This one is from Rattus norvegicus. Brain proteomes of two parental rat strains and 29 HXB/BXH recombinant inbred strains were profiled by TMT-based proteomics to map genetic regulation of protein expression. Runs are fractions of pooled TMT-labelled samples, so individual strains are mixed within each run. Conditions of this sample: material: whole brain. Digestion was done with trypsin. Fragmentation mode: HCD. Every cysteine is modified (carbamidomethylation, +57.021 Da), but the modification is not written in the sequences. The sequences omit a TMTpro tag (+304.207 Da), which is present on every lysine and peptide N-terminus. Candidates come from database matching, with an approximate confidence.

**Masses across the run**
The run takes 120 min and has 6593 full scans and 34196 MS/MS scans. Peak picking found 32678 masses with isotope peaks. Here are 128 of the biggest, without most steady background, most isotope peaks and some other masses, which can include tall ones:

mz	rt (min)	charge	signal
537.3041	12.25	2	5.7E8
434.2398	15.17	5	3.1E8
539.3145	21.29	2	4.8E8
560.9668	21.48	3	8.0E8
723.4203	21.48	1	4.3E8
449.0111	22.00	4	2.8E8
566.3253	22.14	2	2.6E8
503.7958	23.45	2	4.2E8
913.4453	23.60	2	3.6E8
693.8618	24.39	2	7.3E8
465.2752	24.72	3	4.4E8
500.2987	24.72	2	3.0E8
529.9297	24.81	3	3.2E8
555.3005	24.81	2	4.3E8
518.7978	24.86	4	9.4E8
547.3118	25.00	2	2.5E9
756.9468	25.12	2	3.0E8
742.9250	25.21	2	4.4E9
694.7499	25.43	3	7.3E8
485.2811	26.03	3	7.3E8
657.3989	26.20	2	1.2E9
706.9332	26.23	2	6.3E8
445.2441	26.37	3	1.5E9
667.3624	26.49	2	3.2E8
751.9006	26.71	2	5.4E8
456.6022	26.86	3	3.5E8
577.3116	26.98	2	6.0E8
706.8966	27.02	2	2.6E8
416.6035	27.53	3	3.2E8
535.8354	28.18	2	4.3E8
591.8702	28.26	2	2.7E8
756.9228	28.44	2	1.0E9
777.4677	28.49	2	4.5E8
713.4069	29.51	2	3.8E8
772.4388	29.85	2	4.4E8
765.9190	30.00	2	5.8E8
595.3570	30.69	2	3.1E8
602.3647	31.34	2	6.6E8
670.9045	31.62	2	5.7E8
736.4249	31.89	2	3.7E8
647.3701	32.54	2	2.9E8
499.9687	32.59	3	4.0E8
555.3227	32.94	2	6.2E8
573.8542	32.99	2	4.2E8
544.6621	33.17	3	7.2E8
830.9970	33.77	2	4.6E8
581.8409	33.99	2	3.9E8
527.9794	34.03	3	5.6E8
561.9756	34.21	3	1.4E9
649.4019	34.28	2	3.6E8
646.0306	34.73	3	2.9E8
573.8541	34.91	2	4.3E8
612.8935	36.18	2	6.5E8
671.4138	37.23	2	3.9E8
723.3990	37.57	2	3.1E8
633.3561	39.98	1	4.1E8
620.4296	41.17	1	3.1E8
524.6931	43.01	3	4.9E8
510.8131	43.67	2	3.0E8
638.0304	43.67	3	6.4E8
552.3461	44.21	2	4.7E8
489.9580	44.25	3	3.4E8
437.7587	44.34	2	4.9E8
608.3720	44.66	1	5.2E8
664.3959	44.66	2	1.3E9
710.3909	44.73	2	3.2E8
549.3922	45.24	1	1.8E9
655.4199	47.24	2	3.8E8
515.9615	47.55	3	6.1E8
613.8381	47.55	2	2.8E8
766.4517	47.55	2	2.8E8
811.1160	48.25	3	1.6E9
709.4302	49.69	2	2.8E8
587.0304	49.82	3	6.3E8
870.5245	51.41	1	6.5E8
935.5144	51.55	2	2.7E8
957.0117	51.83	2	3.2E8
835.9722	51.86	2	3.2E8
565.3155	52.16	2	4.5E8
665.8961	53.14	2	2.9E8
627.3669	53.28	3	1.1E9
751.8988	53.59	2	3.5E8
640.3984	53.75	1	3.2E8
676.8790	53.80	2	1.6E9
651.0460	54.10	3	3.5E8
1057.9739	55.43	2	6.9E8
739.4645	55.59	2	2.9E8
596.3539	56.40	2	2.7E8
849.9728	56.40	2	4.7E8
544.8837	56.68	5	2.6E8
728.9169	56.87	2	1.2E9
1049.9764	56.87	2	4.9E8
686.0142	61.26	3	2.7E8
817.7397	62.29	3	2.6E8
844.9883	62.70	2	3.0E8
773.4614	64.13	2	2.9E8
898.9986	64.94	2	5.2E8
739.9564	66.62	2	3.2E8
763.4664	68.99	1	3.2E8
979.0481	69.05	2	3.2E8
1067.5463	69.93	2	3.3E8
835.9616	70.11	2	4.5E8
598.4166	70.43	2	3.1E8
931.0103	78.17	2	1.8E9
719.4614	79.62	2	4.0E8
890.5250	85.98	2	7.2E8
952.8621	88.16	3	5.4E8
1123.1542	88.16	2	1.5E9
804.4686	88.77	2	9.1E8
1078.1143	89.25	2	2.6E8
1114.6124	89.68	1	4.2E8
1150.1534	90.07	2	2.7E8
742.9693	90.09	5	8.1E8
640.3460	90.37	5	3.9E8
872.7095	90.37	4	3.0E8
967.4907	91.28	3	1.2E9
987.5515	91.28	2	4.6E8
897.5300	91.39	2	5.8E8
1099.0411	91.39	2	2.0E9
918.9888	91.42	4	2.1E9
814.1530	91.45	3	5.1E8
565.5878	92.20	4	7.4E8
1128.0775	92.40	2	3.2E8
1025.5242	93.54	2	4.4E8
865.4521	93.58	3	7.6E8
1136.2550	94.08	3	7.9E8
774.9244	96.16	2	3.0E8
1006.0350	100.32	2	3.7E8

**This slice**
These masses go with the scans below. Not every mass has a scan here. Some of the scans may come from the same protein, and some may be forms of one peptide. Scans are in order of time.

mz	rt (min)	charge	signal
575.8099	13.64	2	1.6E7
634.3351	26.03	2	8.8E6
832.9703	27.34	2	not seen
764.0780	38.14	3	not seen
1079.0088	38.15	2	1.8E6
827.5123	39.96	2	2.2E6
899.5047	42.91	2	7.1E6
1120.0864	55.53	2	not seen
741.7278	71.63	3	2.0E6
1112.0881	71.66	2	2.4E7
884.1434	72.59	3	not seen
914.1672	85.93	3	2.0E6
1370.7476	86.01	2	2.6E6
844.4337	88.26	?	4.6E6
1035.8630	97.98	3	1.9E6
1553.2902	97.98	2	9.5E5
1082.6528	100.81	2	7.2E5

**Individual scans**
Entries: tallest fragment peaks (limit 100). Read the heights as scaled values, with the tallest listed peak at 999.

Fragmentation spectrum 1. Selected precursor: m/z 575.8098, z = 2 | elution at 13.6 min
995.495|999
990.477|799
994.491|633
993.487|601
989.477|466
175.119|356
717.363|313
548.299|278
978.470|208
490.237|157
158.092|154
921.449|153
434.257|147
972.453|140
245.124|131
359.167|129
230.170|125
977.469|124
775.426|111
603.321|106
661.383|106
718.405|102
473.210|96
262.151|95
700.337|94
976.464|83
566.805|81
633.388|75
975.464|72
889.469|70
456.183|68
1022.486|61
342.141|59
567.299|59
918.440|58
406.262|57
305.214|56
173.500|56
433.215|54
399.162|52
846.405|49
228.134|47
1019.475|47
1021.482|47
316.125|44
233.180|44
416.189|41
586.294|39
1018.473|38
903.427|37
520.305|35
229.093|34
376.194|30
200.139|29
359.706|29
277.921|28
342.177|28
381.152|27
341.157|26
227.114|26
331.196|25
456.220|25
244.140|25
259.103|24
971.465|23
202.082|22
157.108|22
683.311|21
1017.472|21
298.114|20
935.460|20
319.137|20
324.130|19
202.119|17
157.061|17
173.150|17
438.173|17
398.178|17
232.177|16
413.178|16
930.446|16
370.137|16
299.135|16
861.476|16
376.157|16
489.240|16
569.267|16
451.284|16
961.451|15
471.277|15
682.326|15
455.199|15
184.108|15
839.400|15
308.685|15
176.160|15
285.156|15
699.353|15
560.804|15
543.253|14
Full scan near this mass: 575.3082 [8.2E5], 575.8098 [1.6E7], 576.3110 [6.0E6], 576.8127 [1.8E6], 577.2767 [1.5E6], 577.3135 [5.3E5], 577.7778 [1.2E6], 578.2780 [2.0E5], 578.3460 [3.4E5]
Matches: {"ENLGGNSR": 0.99}
Protein: Kinesin-like protein KIF1A (Kif1a, F1M4A4) (or a close relative)
Interpreted peaks:
y(1) 175.119
y(2) 262.151
y(3) 376.194
y(4) 433.215
y(5) 490.237
y(6) 603.321
y(7) 717.363
b(1) 434.257
b(2) 548.299
b(3) 661.383
b(4) 718.405
b(5) 775.426
b(6) 889.469
y(1)-H2O 157.108
y(1)-NH3 158.092
y(2)-H2O 244.140
y(2)-NH3 245.124
y(3)-NH3 359.167
y(4)-NH3 416.189
y(5)-NH3 473.210
y(6)-NH3 586.294
y(7)-H2O 699.353
y(7)-NH3 700.337
a(1) 406.262
a(2) 520.305
a(3) 633.388
a(6) 861.476
precursor-H2O++ 566.805
precursor-NH3++ 567.299
internal LGG 228.134
internal GGN 229.093
internal GNS 259.103
internal NLG 285.156
internal GGNS 316.125
internal NLGG 342.177
whole tag 305.214

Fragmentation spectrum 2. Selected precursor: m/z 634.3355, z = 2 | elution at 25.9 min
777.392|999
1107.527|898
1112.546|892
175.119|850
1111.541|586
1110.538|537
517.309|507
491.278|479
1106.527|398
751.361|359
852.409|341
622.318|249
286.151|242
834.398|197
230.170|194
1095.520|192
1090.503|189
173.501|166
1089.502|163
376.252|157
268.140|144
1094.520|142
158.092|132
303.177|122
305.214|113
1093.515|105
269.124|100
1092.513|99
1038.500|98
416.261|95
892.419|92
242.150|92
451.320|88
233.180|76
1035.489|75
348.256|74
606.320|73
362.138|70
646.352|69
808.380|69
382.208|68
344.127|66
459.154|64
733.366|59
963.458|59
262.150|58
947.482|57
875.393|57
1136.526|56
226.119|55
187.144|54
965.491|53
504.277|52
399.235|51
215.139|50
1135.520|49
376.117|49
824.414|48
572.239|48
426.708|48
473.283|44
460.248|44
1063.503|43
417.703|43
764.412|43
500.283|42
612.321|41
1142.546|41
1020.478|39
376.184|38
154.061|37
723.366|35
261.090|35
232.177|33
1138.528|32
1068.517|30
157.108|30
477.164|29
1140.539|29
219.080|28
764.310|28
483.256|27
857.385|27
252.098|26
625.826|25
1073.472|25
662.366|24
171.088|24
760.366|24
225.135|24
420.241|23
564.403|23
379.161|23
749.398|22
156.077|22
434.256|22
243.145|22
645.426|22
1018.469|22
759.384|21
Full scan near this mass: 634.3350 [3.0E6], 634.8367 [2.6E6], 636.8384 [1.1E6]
Matches: {"ADMETLQR": 0.99}
Protein: Threonine--tRNA ligase 1, cytoplasmic (Tars1, Q5XHY5)
Interpreted peaks:
y(1) 175.119
y(2) 303.177
y(3) 416.261
y(4) 517.309
y(5) 646.352
y(6) 777.392
y(7) 892.419
b(1) 376.252
b(2) 491.278
b(3) 622.318
b(4) 751.361
b(5) 852.409
b(6) 965.491
y(1)-H2O 157.108
y(1)-NH3 158.092
y(2)-NH3 286.151
y(3)-NH3 399.235
y(4)-NH3 500.283
y(6)-H2O 759.384
y(6)-NH3 760.366
y(7)-NH3 875.393
b(5)-H2O 834.398
b(6)-H2O 947.482
a(1) 348.256
a(4) 723.366
a(5) 824.414
precursor-NH3++ 625.826
internal TL-CO 187.144
internal TL 215.139
internal LQ 242.150
internal ME 261.090
internal MET-H2O 344.127
internal MET 362.138
internal DME 376.117
internal DMET 477.164
whole tag 305.214

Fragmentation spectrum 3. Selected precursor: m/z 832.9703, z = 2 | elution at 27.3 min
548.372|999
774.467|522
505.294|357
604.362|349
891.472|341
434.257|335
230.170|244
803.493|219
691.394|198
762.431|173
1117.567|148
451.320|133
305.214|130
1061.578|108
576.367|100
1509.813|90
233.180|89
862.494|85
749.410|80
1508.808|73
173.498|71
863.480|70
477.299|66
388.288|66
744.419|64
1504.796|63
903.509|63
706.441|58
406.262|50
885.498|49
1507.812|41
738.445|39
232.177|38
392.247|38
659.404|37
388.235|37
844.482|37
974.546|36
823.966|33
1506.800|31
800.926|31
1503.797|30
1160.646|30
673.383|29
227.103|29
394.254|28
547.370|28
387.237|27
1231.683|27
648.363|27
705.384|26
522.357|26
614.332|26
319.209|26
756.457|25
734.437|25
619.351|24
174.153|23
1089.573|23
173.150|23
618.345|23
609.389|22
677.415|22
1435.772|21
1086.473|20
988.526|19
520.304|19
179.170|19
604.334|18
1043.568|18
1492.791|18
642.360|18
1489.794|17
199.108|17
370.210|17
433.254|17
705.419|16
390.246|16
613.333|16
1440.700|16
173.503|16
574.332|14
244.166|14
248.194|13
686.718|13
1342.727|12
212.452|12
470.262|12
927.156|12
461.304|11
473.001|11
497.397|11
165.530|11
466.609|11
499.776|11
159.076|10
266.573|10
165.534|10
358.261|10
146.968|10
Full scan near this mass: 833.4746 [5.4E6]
Matches: {"EAVSAEPEPK": 0.99}
Protein: ubiquitinyl hydrolase 1 (Otud4, A0ABK0LA32)
Interpreted peaks:
y(1) 451.320
y(2) 548.372
y(3) 677.415
y(4) 774.467
y(5) 903.509
y(6) 974.546
y(7) 1061.578
y(8) 1160.646
y(9) 1231.683
b(1) 434.257
b(2) 505.294
b(3) 604.362
b(4) 691.394
b(5) 762.431
b(6) 891.472
b(7) 988.526
b(8) 1117.567
y(3)-H2O 659.404
y(4)-H2O 756.457
y(5)-H2O 885.498
y(7)-H2O 1043.568
b(4)-H2O 673.383
b(5)-H2O 744.419
a(1) 406.262
a(2) 477.299
a(3) 576.367
a(5) 734.437
a(6) 863.480
a(8) 1089.573
precursor-H2O++ 823.966
internal SA 159.076
internal EP-CO 199.108
internal EP 227.103
whole tag 305.214

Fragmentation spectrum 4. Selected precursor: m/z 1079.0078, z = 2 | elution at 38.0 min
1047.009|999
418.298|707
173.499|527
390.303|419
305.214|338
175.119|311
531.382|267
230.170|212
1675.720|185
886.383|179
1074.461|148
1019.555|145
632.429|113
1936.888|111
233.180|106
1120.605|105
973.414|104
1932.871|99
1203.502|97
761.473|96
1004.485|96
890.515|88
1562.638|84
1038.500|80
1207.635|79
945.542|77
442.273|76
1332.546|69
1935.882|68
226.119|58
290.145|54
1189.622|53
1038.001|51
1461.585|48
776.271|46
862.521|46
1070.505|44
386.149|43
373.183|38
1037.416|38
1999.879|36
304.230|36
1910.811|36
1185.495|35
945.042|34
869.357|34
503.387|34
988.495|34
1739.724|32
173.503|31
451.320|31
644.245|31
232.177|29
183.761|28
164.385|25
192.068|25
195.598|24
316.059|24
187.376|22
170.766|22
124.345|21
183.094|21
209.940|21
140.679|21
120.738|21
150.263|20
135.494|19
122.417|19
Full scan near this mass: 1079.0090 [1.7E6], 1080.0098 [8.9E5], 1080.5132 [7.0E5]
Matches: {"ILTEEETSPQCQM[Oxidation]DR": 0.99}
Protein: NCK interacting protein with SH3 domain (Nckipsd, D3ZWX4)
Interpreted peaks:
y(1) 175.119
y(2) 290.145
y(8) 1037.416
y(14) 1739.724
b(1) 418.298
b(2) 531.382
b(3) 632.429
b(4) 761.473
b(5) 890.515
b(6) 1019.555
b(7) 1120.605
b(8) 1207.635
y(3)-CH4SO 373.183
y(7)-CH4SO 886.383
y(8)-CH4SO 973.414
y(9)-CH4SO 1074.461
y(10)-CH4SO 1203.502
y(11)-CH4SO 1332.546
y(12)-CH4SO 1461.585
y(13)-CH4SO 1562.638
y(14)-CH4SO 1675.720
b(8)-H2O 1189.622
a(1) 390.303
a(2) 503.387
a(5) 862.521
precursor-CH4SO++ 1047.009
precursor-NH3++ 1070.505
internal PQC 386.149
internal PQCQM[Oxidation]D 776.271
whole tag 305.214

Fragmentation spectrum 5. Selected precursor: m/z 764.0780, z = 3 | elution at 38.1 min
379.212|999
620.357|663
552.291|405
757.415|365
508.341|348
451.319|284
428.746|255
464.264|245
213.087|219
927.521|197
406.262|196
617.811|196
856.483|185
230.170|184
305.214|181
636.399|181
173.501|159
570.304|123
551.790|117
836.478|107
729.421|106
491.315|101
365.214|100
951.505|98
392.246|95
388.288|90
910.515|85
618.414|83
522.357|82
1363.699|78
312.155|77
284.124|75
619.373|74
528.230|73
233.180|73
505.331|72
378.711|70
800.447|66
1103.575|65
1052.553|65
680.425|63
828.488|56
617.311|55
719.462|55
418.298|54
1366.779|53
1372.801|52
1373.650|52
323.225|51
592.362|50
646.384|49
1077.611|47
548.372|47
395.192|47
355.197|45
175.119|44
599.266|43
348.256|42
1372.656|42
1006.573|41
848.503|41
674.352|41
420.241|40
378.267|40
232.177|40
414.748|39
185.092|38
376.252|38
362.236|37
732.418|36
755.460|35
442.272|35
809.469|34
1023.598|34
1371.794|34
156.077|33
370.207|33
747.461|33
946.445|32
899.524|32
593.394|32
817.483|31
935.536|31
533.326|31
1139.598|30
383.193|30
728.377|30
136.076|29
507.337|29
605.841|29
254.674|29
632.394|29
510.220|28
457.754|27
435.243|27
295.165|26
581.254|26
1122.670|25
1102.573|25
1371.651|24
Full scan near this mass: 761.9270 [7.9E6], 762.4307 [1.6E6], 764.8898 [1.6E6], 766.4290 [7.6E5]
Matches: {"SVEHVAPDVTDAEQGK": 0.99}
Protein: RB1-inducible coiled-coil protein 1 (Rb1cc1, D3ZHK4)
Interpreted peaks:
y(1) 451.319
y(2) 508.341
y(2)++ 254.674
y(3) 636.399
y(5) 836.478
y(6) 951.505
y(7) 1052.553
y(10) 1363.699
b(1) 392.246
b(2) 491.315
b(3) 620.357
b(4) 757.415
b(4)++ 379.212
b(5) 856.483
b(5)++ 428.746
b(6) 927.521
b(6)++ 464.264
b(8) 1139.598
b(8)++ 570.304
y(3)-NH3 619.373
b(4)-H2O++ 370.207
a(3) 592.362
a(4) 729.421
a(5) 828.488
a(6) 899.524
internal PD-CO 185.092
internal PD 213.087
internal APD 284.124
internal PDV 312.155
internal VAPD 383.193
internal PDVTD 528.230
internal PDVTDA 599.266
whole tag 305.214

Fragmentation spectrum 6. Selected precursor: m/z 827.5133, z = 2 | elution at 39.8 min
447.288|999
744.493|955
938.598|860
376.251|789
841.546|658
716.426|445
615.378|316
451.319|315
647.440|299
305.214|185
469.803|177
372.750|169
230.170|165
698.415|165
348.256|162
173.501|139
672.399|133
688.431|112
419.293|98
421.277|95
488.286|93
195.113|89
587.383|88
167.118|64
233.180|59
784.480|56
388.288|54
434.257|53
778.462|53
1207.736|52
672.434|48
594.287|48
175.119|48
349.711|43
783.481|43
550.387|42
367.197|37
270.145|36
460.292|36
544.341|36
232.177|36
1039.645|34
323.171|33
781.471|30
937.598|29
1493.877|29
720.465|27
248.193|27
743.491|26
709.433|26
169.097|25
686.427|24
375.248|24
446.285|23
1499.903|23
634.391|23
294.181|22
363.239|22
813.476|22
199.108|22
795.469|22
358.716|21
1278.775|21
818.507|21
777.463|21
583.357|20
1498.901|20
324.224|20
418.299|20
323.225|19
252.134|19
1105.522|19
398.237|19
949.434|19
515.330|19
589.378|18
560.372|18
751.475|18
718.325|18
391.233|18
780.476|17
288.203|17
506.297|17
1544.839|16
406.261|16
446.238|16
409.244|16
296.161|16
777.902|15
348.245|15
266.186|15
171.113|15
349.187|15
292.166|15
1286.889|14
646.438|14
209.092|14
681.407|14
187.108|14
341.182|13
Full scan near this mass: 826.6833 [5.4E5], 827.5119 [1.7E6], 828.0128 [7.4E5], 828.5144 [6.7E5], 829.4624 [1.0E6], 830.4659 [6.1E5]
Matches: {"AAPATPPPPVK": 0.99}
Protein: NCK interacting protein with SH3 domain (Nckipsd, D3ZWX4)
Interpreted peaks:
y(1) 451.319
y(2) 550.387
y(3) 647.440
y(4) 744.493
y(5) 841.546
y(5)++ 421.277
y(6) 938.598
y(6)++ 469.803
y(7) 1039.645
y(9) 1207.736
y(10) 1278.775
b(1) 376.251
b(2) 447.288
b(3) 544.341
b(4) 615.378
b(5) 716.426
b(6) 813.476
b(5)-H2O 698.415
b(6)-H2O 795.469
a(1) 348.256
a(2) 419.293
a(4) 587.383
a(5) 688.431
precursor-H2O++ 818.507
internal PP-CO 167.118
internal AP 169.097
internal TP-CO 171.113
internal PP 195.113
internal TP 199.108
internal PAT-H2O 252.134
internal PAT 270.145
internal PPP 292.166
internal PPV 294.181
internal TPP 296.161
internal APAT 341.182
internal PATP 367.197
internal PPPV 391.233
internal PPPPV 488.286
whole tag 305.214

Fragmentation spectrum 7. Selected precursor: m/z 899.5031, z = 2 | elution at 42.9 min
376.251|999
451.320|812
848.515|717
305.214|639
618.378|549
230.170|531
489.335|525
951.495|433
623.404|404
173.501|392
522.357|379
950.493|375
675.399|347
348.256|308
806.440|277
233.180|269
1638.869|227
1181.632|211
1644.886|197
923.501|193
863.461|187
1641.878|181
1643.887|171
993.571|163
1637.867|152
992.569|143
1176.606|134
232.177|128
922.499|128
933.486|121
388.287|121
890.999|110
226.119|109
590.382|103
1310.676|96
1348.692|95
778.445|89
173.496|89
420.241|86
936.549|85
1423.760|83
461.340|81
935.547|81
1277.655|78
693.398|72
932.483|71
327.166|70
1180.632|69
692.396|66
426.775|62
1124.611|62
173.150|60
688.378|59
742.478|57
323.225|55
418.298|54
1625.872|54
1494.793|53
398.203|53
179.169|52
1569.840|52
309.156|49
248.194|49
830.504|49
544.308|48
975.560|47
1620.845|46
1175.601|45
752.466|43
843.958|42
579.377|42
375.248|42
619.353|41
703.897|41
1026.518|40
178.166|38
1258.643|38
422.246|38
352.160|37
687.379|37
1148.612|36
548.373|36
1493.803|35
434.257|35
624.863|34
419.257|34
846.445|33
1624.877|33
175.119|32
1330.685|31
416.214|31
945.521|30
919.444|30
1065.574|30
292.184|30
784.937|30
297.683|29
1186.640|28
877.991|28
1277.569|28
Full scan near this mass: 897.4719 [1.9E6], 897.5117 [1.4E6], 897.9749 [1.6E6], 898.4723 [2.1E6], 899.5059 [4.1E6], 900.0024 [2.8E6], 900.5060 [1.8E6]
Matches: {"ALEGMGSPQTAK": 0.99}
Protein: Clustered mitochondria protein homolog (Cluh, A0A0U1RRV5)
Interpreted peaks:
y(1) 451.320
y(2) 522.357
y(3) 623.404
y(5) 848.515
y(6) 935.547
y(7) 992.569
y(9) 1180.632
b(1) 376.251
b(2) 489.335
b(3) 618.378
b(4) 675.399
b(5) 806.440
b(6) 863.461
b(7) 950.493
b(9) 1175.601
y(5)-H2O 830.504
b(7)-H2O 932.483
b(10)-H2O 1258.643
a(1) 348.256
a(2) 461.340
a(3) 590.382
a(5) 778.445
a(7) 922.499
precursor-NH3++ 890.999
internal PQ 226.119
internal PQT-H2O 309.156
internal PQT 327.166
internal PQTA 398.203
whole tag 305.214
y(6) isotope 936.549
b(7) isotope 951.495
y(7) isotope 993.571

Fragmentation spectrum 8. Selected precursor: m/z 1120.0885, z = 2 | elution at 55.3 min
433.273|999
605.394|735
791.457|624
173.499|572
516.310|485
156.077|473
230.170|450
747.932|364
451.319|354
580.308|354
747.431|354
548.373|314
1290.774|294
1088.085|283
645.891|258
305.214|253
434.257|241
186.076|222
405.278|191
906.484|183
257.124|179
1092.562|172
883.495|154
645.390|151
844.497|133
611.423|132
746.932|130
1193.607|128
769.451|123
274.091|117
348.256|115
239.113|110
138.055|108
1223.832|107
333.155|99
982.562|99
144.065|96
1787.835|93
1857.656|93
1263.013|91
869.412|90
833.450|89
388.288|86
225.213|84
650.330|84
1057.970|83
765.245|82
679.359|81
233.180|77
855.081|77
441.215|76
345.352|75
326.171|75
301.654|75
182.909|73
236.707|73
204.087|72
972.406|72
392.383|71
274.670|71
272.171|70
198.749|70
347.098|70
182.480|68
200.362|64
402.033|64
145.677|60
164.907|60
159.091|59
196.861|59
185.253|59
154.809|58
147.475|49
Matches: {"QM[Oxidation]PGVNVTWDGEGPK": 0.99}
Protein: Ac1164 (Pdhx, Q7TQ85)
Interpreted peaks:
y(1) 451.319
y(2) 548.373
y(3) 605.394
y(5) 791.457
y(6) 906.484
y(7) 1092.562
y(8) 1193.607
b(1) 433.273
b(2) 580.308
b(5) 833.450
b(2)-CH4SO 516.310
b(5)-CH4SO 769.451
b(6)-CH4SO 883.495
b(7)-CH4SO 982.562
a(1) 405.278
precursor-CH4SO++ 1088.085
imm. W 159.091
whole tag 305.214

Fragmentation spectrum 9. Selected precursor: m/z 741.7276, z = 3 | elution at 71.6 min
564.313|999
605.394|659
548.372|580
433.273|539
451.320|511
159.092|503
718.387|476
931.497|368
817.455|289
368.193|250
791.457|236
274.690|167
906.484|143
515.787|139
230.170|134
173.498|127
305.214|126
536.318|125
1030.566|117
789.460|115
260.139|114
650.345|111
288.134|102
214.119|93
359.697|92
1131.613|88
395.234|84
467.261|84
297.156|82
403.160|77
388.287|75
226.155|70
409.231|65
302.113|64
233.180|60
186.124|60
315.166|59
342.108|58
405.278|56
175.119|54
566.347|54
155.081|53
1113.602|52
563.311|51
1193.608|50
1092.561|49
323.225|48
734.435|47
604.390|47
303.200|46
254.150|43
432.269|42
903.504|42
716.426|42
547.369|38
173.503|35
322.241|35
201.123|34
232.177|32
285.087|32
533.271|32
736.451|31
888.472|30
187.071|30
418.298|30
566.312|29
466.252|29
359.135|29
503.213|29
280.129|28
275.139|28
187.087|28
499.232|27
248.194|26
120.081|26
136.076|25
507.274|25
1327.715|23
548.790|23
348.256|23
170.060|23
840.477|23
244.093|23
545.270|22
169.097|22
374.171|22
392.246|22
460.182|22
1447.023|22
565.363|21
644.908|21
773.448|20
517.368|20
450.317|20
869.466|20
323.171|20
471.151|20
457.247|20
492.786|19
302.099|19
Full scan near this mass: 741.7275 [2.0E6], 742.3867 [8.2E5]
Relative to scan 8, the neutral mass is about 16.00 Da lighter. The peaks in common include scan 8's b(1), y(1), y(2), y(3), y(5), y(6), y(7) and y(8). Moved by the same mass: that scan's b(2) to 564.313, b(5) to 817.455.
Matches: {"QMPGVNVTWDGEGPK": 0.99}
Protein: Ac1164 (Pdhx, Q7TQ85)
Interpreted peaks:
y(1) 451.320
y(2) 548.372
y(2)++ 274.690
y(3) 605.394
y(3)++ 303.200
y(4) 734.435
y(5) 791.457
y(6) 906.484
y(7) 1092.561
y(8) 1193.608
b(1) 433.273
b(2) 564.313
b(4) 718.387
b(5) 817.455
b(6) 931.497
b(7) 1030.566
b(8) 1131.613
y(4)-H2O 716.426
y(5)-H2O 773.448
y(6)-H2O 888.472
b(8)-H2O 1113.602
a(1) 405.278
a(2) 536.318
a(5) 789.460
a(6) 903.504
internal PG 155.081
internal VN-CO 186.124
internal GE 187.071
internal VT 201.123
internal VN 214.119
internal GEG 244.093
internal PGV 254.150
internal TW-CO 260.139
internal TW 288.134
internal NVT-H2O 297.156
internal DGE 302.099
internal WD 302.113
internal NVT 315.166
internal WDG 359.135
internal PGVN 368.193
internal TWD 403.160
internal TWDG 460.182
internal PGVNV 467.261
imm. W 159.092
whole tag 305.214

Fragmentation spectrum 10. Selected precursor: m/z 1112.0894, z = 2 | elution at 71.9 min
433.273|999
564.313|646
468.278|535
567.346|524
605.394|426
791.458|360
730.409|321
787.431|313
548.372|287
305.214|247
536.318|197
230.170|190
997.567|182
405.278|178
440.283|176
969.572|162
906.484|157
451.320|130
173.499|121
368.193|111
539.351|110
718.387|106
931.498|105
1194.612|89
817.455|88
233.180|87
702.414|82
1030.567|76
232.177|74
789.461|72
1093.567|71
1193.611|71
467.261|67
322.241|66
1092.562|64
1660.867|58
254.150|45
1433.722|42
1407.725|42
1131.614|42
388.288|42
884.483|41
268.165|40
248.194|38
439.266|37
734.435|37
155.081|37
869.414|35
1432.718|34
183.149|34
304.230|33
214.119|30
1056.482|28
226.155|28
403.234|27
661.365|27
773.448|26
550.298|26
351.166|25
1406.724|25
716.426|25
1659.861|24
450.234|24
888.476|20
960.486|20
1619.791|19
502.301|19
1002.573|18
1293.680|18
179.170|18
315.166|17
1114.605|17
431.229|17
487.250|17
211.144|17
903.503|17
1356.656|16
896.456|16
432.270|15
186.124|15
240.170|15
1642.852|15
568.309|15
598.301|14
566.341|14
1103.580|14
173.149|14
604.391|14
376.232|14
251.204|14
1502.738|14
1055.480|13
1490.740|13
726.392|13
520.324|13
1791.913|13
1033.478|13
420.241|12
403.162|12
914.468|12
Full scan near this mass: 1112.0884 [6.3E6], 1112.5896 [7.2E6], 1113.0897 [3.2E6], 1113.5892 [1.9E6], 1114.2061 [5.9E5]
The same neutral mass as scan 9, in a different charge state and at about the same time. Recurring here: scan 9's y(1), y(2), y(3), y(4), y(5), y(6), y(7) and y(8).
Matches: {"QMPGVNVTWDGEGPK": 0.99}
Protein: Ac1164 (Pdhx, Q7TQ85)
Interpreted peaks:
y(1) 451.320
y(2) 548.372
y(3) 605.394
y(4) 734.435
y(5) 791.458
y(6) 906.484
y(7) 1092.562
y(8) 1193.611
y(10) 1406.724
y(13) 1659.861
b(1) 433.273
b(2) 564.313
b(3) 661.365
b(4) 718.387
b(5) 817.455
b(6) 931.498
b(7) 1030.567
b(8) 1131.614
b(10) 1432.718
y(4)-H2O 716.426
y(5)-H2O 773.448
y(6)-H2O 888.476
y(13)-NH3 1642.852
b(6)-NH3 914.468
a(1) 405.278
a(2) 536.318
a(5) 789.461
a(6) 903.503
a(7) 1002.573
precursor-NH3++ 1103.580
internal PG 155.081
internal VN-CO 186.124
internal VN 214.119
internal PGV 254.150
internal NVT 315.166
internal PGVN 368.193
internal TWD 403.162
internal PGVNV 467.261
internal PGVNVT 568.309
whole tag 305.214
y(7) isotope 1093.567
y(8) isotope 1194.612
b(10) isotope 1433.722

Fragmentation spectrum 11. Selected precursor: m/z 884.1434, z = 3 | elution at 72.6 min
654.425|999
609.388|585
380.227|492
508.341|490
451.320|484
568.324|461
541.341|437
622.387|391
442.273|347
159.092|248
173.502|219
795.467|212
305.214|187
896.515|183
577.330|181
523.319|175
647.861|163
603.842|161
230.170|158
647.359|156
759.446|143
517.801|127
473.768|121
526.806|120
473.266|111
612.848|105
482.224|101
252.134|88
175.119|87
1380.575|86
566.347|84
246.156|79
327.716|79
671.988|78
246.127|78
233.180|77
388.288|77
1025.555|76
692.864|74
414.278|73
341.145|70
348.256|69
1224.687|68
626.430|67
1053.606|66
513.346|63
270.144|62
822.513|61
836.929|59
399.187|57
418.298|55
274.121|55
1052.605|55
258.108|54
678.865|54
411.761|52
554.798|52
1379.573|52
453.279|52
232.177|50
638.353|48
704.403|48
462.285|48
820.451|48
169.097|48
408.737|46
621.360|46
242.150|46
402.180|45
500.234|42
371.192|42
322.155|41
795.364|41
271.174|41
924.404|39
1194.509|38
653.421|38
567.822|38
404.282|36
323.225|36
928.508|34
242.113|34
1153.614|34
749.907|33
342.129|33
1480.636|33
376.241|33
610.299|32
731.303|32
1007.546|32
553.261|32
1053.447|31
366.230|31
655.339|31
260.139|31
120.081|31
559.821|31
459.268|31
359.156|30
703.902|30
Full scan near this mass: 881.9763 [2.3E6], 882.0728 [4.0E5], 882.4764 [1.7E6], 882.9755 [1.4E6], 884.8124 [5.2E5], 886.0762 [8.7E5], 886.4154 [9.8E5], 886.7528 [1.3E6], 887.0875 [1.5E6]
Matches: {"HVLPATETACLQETWTGK": 0.99}
Protein: Canopy 4 homolog (Zebrafish) (Cnpy4, B1WC84)
Interpreted peaks:
y(1) 451.320
y(2) 508.341
y(3) 609.388
y(4) 795.467
y(5) 896.515
y(6) 1025.555
y(7) 1153.614
b(1) 442.273
b(2) 541.341
b(2)++ 271.174
b(3) 654.425
b(3)++ 327.716
b(4)++ 376.241
b(5) 822.513
b(5)++ 411.761
b(6)++ 462.285
b(7) 1052.605
b(7)++ 526.806
b(8)++ 577.330
b(9) 1224.687
b(9)++ 612.848
b(10)++ 692.864
y(6)-H2O 1007.546
b(6)-H2O++ 453.279
b(7)-H2O++ 517.801
b(8)-H2O++ 568.324
b(9)-H2O++ 603.842
a(1) 414.278
a(2) 513.346
a(3) 626.430
internal PA 169.097
internal LQ 242.150
internal CL-CO 246.127
internal PAT-H2O 252.134
internal QE 258.108
internal PAT 270.144
internal CL 274.121
internal QET-H2O 341.145
internal QET 359.156
internal LQE 371.192
internal PATE 399.187
internal CLQ 402.180
internal PATET 500.234
imm. W 159.092
whole tag 305.214
b(7) isotope 1053.606

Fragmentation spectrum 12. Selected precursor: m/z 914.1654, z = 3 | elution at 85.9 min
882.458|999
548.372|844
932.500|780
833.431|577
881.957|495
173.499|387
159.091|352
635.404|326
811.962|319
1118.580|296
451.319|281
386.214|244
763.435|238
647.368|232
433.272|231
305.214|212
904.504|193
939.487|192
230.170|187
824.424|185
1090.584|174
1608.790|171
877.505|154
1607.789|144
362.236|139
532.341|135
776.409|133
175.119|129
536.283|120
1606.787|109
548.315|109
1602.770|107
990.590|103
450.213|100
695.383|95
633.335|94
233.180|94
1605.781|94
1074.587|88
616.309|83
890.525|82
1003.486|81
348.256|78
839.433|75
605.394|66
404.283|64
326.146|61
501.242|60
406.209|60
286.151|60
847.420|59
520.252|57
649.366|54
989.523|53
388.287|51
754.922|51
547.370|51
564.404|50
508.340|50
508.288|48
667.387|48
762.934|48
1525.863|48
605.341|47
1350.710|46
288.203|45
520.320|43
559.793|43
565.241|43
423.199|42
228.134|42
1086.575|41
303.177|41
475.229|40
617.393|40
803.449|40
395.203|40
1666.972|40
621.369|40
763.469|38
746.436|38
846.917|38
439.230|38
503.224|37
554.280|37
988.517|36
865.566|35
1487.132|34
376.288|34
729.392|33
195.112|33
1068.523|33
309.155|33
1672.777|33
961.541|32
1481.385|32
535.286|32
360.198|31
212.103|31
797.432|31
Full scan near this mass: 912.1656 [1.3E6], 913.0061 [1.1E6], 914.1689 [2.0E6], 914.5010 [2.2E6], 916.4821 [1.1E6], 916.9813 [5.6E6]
Matches: {"QVDEGVWPPPNNLLNQSPK": 0.99}
Protein: SRC kinase signaling inhibitor 1 (Srcin1, Q9QXY2)
Interpreted peaks:
y(1) 451.319
y(2) 548.372
y(3) 635.404
y(4) 763.469
y(5) 877.505
y(6) 990.590
y(11) 1525.863
y(11)++ 763.435
y(12)++ 811.962
b(1) 433.272
b(2) 532.341
b(3) 647.368
b(4) 776.409
b(5) 833.431
b(6) 932.500
b(7) 1118.580
y(3)-H2O 617.393
y(4)-NH3 746.436
y(11)-NH3++ 754.922
y(12)-NH3++ 803.449
a(6) 904.504
a(7) 1090.584
internal PP 195.112
internal PN 212.103
internal NL 228.134
internal PPN 309.155
internal PNN 326.146
internal PPPN 406.209
internal PPNN 423.199
internal PNNL 439.230
internal PPPNN 520.252
internal PPNNL 536.283
internal PPPNNL 633.335
internal PPNNLL 649.366
imm. W 159.091
whole tag 305.214

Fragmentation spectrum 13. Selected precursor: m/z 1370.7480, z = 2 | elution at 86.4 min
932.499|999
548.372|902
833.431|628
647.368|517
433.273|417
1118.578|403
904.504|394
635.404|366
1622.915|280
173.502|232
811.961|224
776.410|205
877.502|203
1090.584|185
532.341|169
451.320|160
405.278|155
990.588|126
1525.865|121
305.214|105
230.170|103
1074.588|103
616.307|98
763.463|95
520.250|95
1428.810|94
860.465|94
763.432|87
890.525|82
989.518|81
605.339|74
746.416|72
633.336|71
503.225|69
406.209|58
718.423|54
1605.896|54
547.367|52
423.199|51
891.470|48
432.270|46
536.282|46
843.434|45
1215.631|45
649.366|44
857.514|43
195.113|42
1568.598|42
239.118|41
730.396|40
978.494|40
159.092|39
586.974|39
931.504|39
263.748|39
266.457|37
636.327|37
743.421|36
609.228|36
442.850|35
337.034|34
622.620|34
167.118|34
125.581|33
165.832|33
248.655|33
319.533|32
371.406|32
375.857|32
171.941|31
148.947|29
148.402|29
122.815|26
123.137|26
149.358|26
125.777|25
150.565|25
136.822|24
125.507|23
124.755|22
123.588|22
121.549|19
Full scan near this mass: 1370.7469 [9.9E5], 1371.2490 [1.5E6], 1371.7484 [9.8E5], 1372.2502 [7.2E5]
Same neutral mass as scan 12, in a different charge state and at about the same time. The peaks in common include that scan's y(2), y(3), y(4), y(5), y(6), y(11), y(11)++ and y(12)++.
Matches: {"QVDEGVWPPPNNLLNQSPK": 0.99}
Protein: SRC kinase signaling inhibitor 1 (Srcin1, Q9QXY2)
Interpreted peaks:
y(1) 451.320
y(2) 548.372
y(3) 635.404
y(4) 763.463
y(5) 877.502
y(6) 990.588
y(10) 1428.810
y(11) 1525.865
y(11)++ 763.432
y(12) 1622.915
y(12)++ 811.961
b(1) 433.273
b(2) 532.341
b(3) 647.368
b(4) 776.410
b(5) 833.431
b(6) 932.499
b(7) 1118.578
b(8) 1215.631
y(12)-NH3 1605.896
a(1) 405.278
a(6) 904.504
a(7) 1090.584
internal PP-CO 167.118
internal PP 195.113
internal PPPN 406.209
internal PPNN 423.199
internal PPPNN 520.250
internal PPNNL 536.282
internal PPPNNL 633.336
internal PPNNLL 649.366
imm. W 159.092
whole tag 305.214

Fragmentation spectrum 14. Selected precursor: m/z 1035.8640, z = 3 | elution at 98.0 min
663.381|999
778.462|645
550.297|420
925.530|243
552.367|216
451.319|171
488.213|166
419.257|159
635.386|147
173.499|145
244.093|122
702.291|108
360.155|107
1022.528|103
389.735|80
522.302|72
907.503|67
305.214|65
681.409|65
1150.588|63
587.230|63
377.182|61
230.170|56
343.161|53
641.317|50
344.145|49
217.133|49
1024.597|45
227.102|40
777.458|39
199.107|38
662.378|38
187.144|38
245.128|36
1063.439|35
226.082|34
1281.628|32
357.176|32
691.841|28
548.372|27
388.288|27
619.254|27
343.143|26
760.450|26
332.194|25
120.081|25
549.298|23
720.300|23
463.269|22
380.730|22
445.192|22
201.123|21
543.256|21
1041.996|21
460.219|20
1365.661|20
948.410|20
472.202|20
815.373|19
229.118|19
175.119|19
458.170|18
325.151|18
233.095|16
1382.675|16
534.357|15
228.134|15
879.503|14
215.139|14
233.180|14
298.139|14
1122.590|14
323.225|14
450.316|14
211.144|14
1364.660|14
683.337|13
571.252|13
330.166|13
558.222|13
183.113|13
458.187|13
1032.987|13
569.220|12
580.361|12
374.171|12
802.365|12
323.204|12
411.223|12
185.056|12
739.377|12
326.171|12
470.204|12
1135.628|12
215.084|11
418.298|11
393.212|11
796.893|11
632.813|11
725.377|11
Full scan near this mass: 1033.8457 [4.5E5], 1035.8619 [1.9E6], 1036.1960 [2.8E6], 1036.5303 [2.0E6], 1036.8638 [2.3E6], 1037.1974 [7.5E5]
Matches: {"NMIPFDQMTIDDLNEVFPETK": 0.99}
Protein: ATP synthase peripheral stalk subunit d, mitochondrial (Atp5pd, P31399)
Interpreted peaks:
y(1) 451.319
y(2) 552.367
y(3) 681.409
y(4) 778.462
y(4)++ 389.735
y(5) 925.530
y(5)++ 463.269
y(6) 1024.597
b(1) 419.257
b(2) 550.297
b(3) 663.381
b(5) 907.503
b(6) 1022.528
b(7) 1150.588
b(8) 1281.628
b(9) 1382.675
y(2)-H2O 534.357
y(4)-H2O 760.450
y(4)-H2O++ 380.730
y(7)-H2O 1135.628
b(9)-H2O 1364.660
a(2) 522.302
a(3) 635.386
a(5) 879.503
a(7) 1122.590
internal TI-CO 187.144
internal PE-CO 199.107
internal ID-CO 201.123
internal IP 211.144
internal MT-H2O 215.084
internal TI 215.139
internal PF-CO 217.133
internal PE 227.102
internal LN 228.134
internal ID 229.118
internal MT 233.095
internal DQ 244.093
internal PF 245.128
internal TID 330.166
internal DLN 343.161
internal IDD 344.145
internal LNE 357.176
internal PFD 360.155
internal FPE 374.171
internal TIDD 445.192
internal DDLN 458.187
internal DLNE 472.202
internal PFDQ 488.213
internal PFDQM 619.254
internal PFDQMT 720.300
imm. F 120.081
whole tag 305.214
b(9)-H2O isotope 1365.661

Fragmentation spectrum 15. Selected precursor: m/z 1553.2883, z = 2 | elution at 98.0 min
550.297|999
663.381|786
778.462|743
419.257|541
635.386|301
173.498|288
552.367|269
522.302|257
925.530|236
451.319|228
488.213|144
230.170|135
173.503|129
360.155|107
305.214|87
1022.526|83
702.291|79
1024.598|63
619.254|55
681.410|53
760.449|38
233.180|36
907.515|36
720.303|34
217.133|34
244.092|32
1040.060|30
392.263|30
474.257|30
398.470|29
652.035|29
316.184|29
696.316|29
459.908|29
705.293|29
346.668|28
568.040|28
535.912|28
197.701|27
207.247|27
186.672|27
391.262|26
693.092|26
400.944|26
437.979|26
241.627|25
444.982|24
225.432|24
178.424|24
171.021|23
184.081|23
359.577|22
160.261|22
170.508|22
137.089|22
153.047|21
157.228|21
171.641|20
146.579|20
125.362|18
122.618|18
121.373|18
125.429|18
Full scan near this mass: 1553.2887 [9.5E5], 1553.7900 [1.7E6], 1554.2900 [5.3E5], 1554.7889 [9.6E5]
The same neutral mass as scan 14, in a different charge state and at about the same time. Recurring here: scan 14's b(3), b(6), y(1), y(2), y(3), y(4), y(5) and y(6).
Matches: {"NMIPFDQMTIDDLNEVFPETK": 0.99}
Protein: ATP synthase peripheral stalk subunit d, mitochondrial (Atp5pd, P31399)
Interpreted peaks:
y(1) 451.319
y(2) 552.367
y(3) 681.410
y(4) 778.462
y(5) 925.530
y(6) 1024.598
b(1) 419.257
b(2) 550.297
b(3) 663.381
b(6) 1022.526
y(4)-H2O 760.449
a(1) 391.262
a(2) 522.302
a(3) 635.386
internal DQ 244.092
internal PFD 360.155
internal PFDQ 488.213
internal PFDQM 619.254
internal PFDQMT 720.303
whole tag 305.214

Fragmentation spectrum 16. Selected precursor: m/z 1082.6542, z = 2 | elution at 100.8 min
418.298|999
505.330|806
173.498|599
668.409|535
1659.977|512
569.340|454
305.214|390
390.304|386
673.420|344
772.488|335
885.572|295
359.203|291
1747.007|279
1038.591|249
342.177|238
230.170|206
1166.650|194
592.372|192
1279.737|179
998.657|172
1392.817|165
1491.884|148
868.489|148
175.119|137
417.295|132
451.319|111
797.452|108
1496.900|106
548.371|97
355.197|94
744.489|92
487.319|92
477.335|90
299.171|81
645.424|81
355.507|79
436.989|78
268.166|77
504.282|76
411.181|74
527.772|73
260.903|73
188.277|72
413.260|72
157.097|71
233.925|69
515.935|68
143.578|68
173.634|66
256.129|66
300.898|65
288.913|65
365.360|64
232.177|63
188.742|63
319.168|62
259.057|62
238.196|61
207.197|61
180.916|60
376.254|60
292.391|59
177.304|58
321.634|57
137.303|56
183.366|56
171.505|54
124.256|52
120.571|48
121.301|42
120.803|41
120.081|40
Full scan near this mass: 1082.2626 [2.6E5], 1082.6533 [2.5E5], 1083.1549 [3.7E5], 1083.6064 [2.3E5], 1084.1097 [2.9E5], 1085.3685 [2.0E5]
Matches: {"LSPAVLLQGLAEVPIPSR": 0.99}
Protein: Sodium-driven chloride bicarbonate exchanger (Slc4a10, Q80ZA5)
Interpreted peaks:
y(1) 175.119
y(3) 359.203
y(5) 569.340
y(6) 668.409
y(7) 797.452
y(8) 868.489
y(10) 1038.591
y(11) 1166.650
y(12) 1279.737
y(13) 1392.817
y(14) 1491.884
y(16) 1659.977
y(17) 1747.007
b(1) 418.298
b(2) 505.330
b(4) 673.420
b(5) 772.488
b(6) 885.572
b(7) 998.657
b(12) 1496.900
y(3)-NH3 342.177
b(2)-H2O 487.319
a(1) 390.304
a(2) 477.335
a(4) 645.424
a(5) 744.489
internal SPA 256.129
internal PAV 268.166
internal LQG 299.171
internal SPAV 355.197
whole tag 305.214

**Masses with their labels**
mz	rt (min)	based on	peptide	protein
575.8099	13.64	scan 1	ENLGGNSR	Kif1a (or a close relative)
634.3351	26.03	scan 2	ADMETLQR	Tars1
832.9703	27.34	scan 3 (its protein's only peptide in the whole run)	EAVSAEPEPK	Otud4 (rests on one peptide)
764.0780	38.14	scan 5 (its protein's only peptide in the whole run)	SVEHVAPDVTDAEQGK	Rb1cc1 (rests on one peptide)
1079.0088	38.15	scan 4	ILTEEETSPQCQM[Oxidation]DR	Nckipsd
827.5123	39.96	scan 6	AAPATPPPPVK	Nckipsd
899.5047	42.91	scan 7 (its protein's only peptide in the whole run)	ALEGMGSPQTAK	Cluh (rests on one peptide)
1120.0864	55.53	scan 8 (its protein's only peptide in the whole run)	QM[Oxidation]PGVNVTWDGEGPK	Pdhx (rests on one peptide)
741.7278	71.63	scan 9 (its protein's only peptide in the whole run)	QMPGVNVTWDGEGPK	Pdhx (rests on one peptide)
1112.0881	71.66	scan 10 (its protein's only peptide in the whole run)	QMPGVNVTWDGEGPK	Pdhx (rests on one peptide)
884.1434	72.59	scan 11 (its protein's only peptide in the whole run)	HVLPATETACLQETWTGK	Cnpy4 (rests on one peptide)
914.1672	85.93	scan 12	QVDEGVWPPPNNLLNQSPK	Srcin1
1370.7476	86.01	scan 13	QVDEGVWPPPNNLLNQSPK	Srcin1
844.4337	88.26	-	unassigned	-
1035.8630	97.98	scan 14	NMIPFDQMTIDDLNEVFPETK	Atp5pd
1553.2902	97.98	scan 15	NMIPFDQMTIDDLNEVFPETK	Atp5pd
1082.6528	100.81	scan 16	LSPAVLLQGLAEVPIPSR	Slc4a10

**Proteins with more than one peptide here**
- Scans 4 and 6: 2 peptides of NCK interacting protein with SH3 domain (Nckipsd, D3ZWX4). These scans cover residues 227-237 and 739-753 of its 771 residues.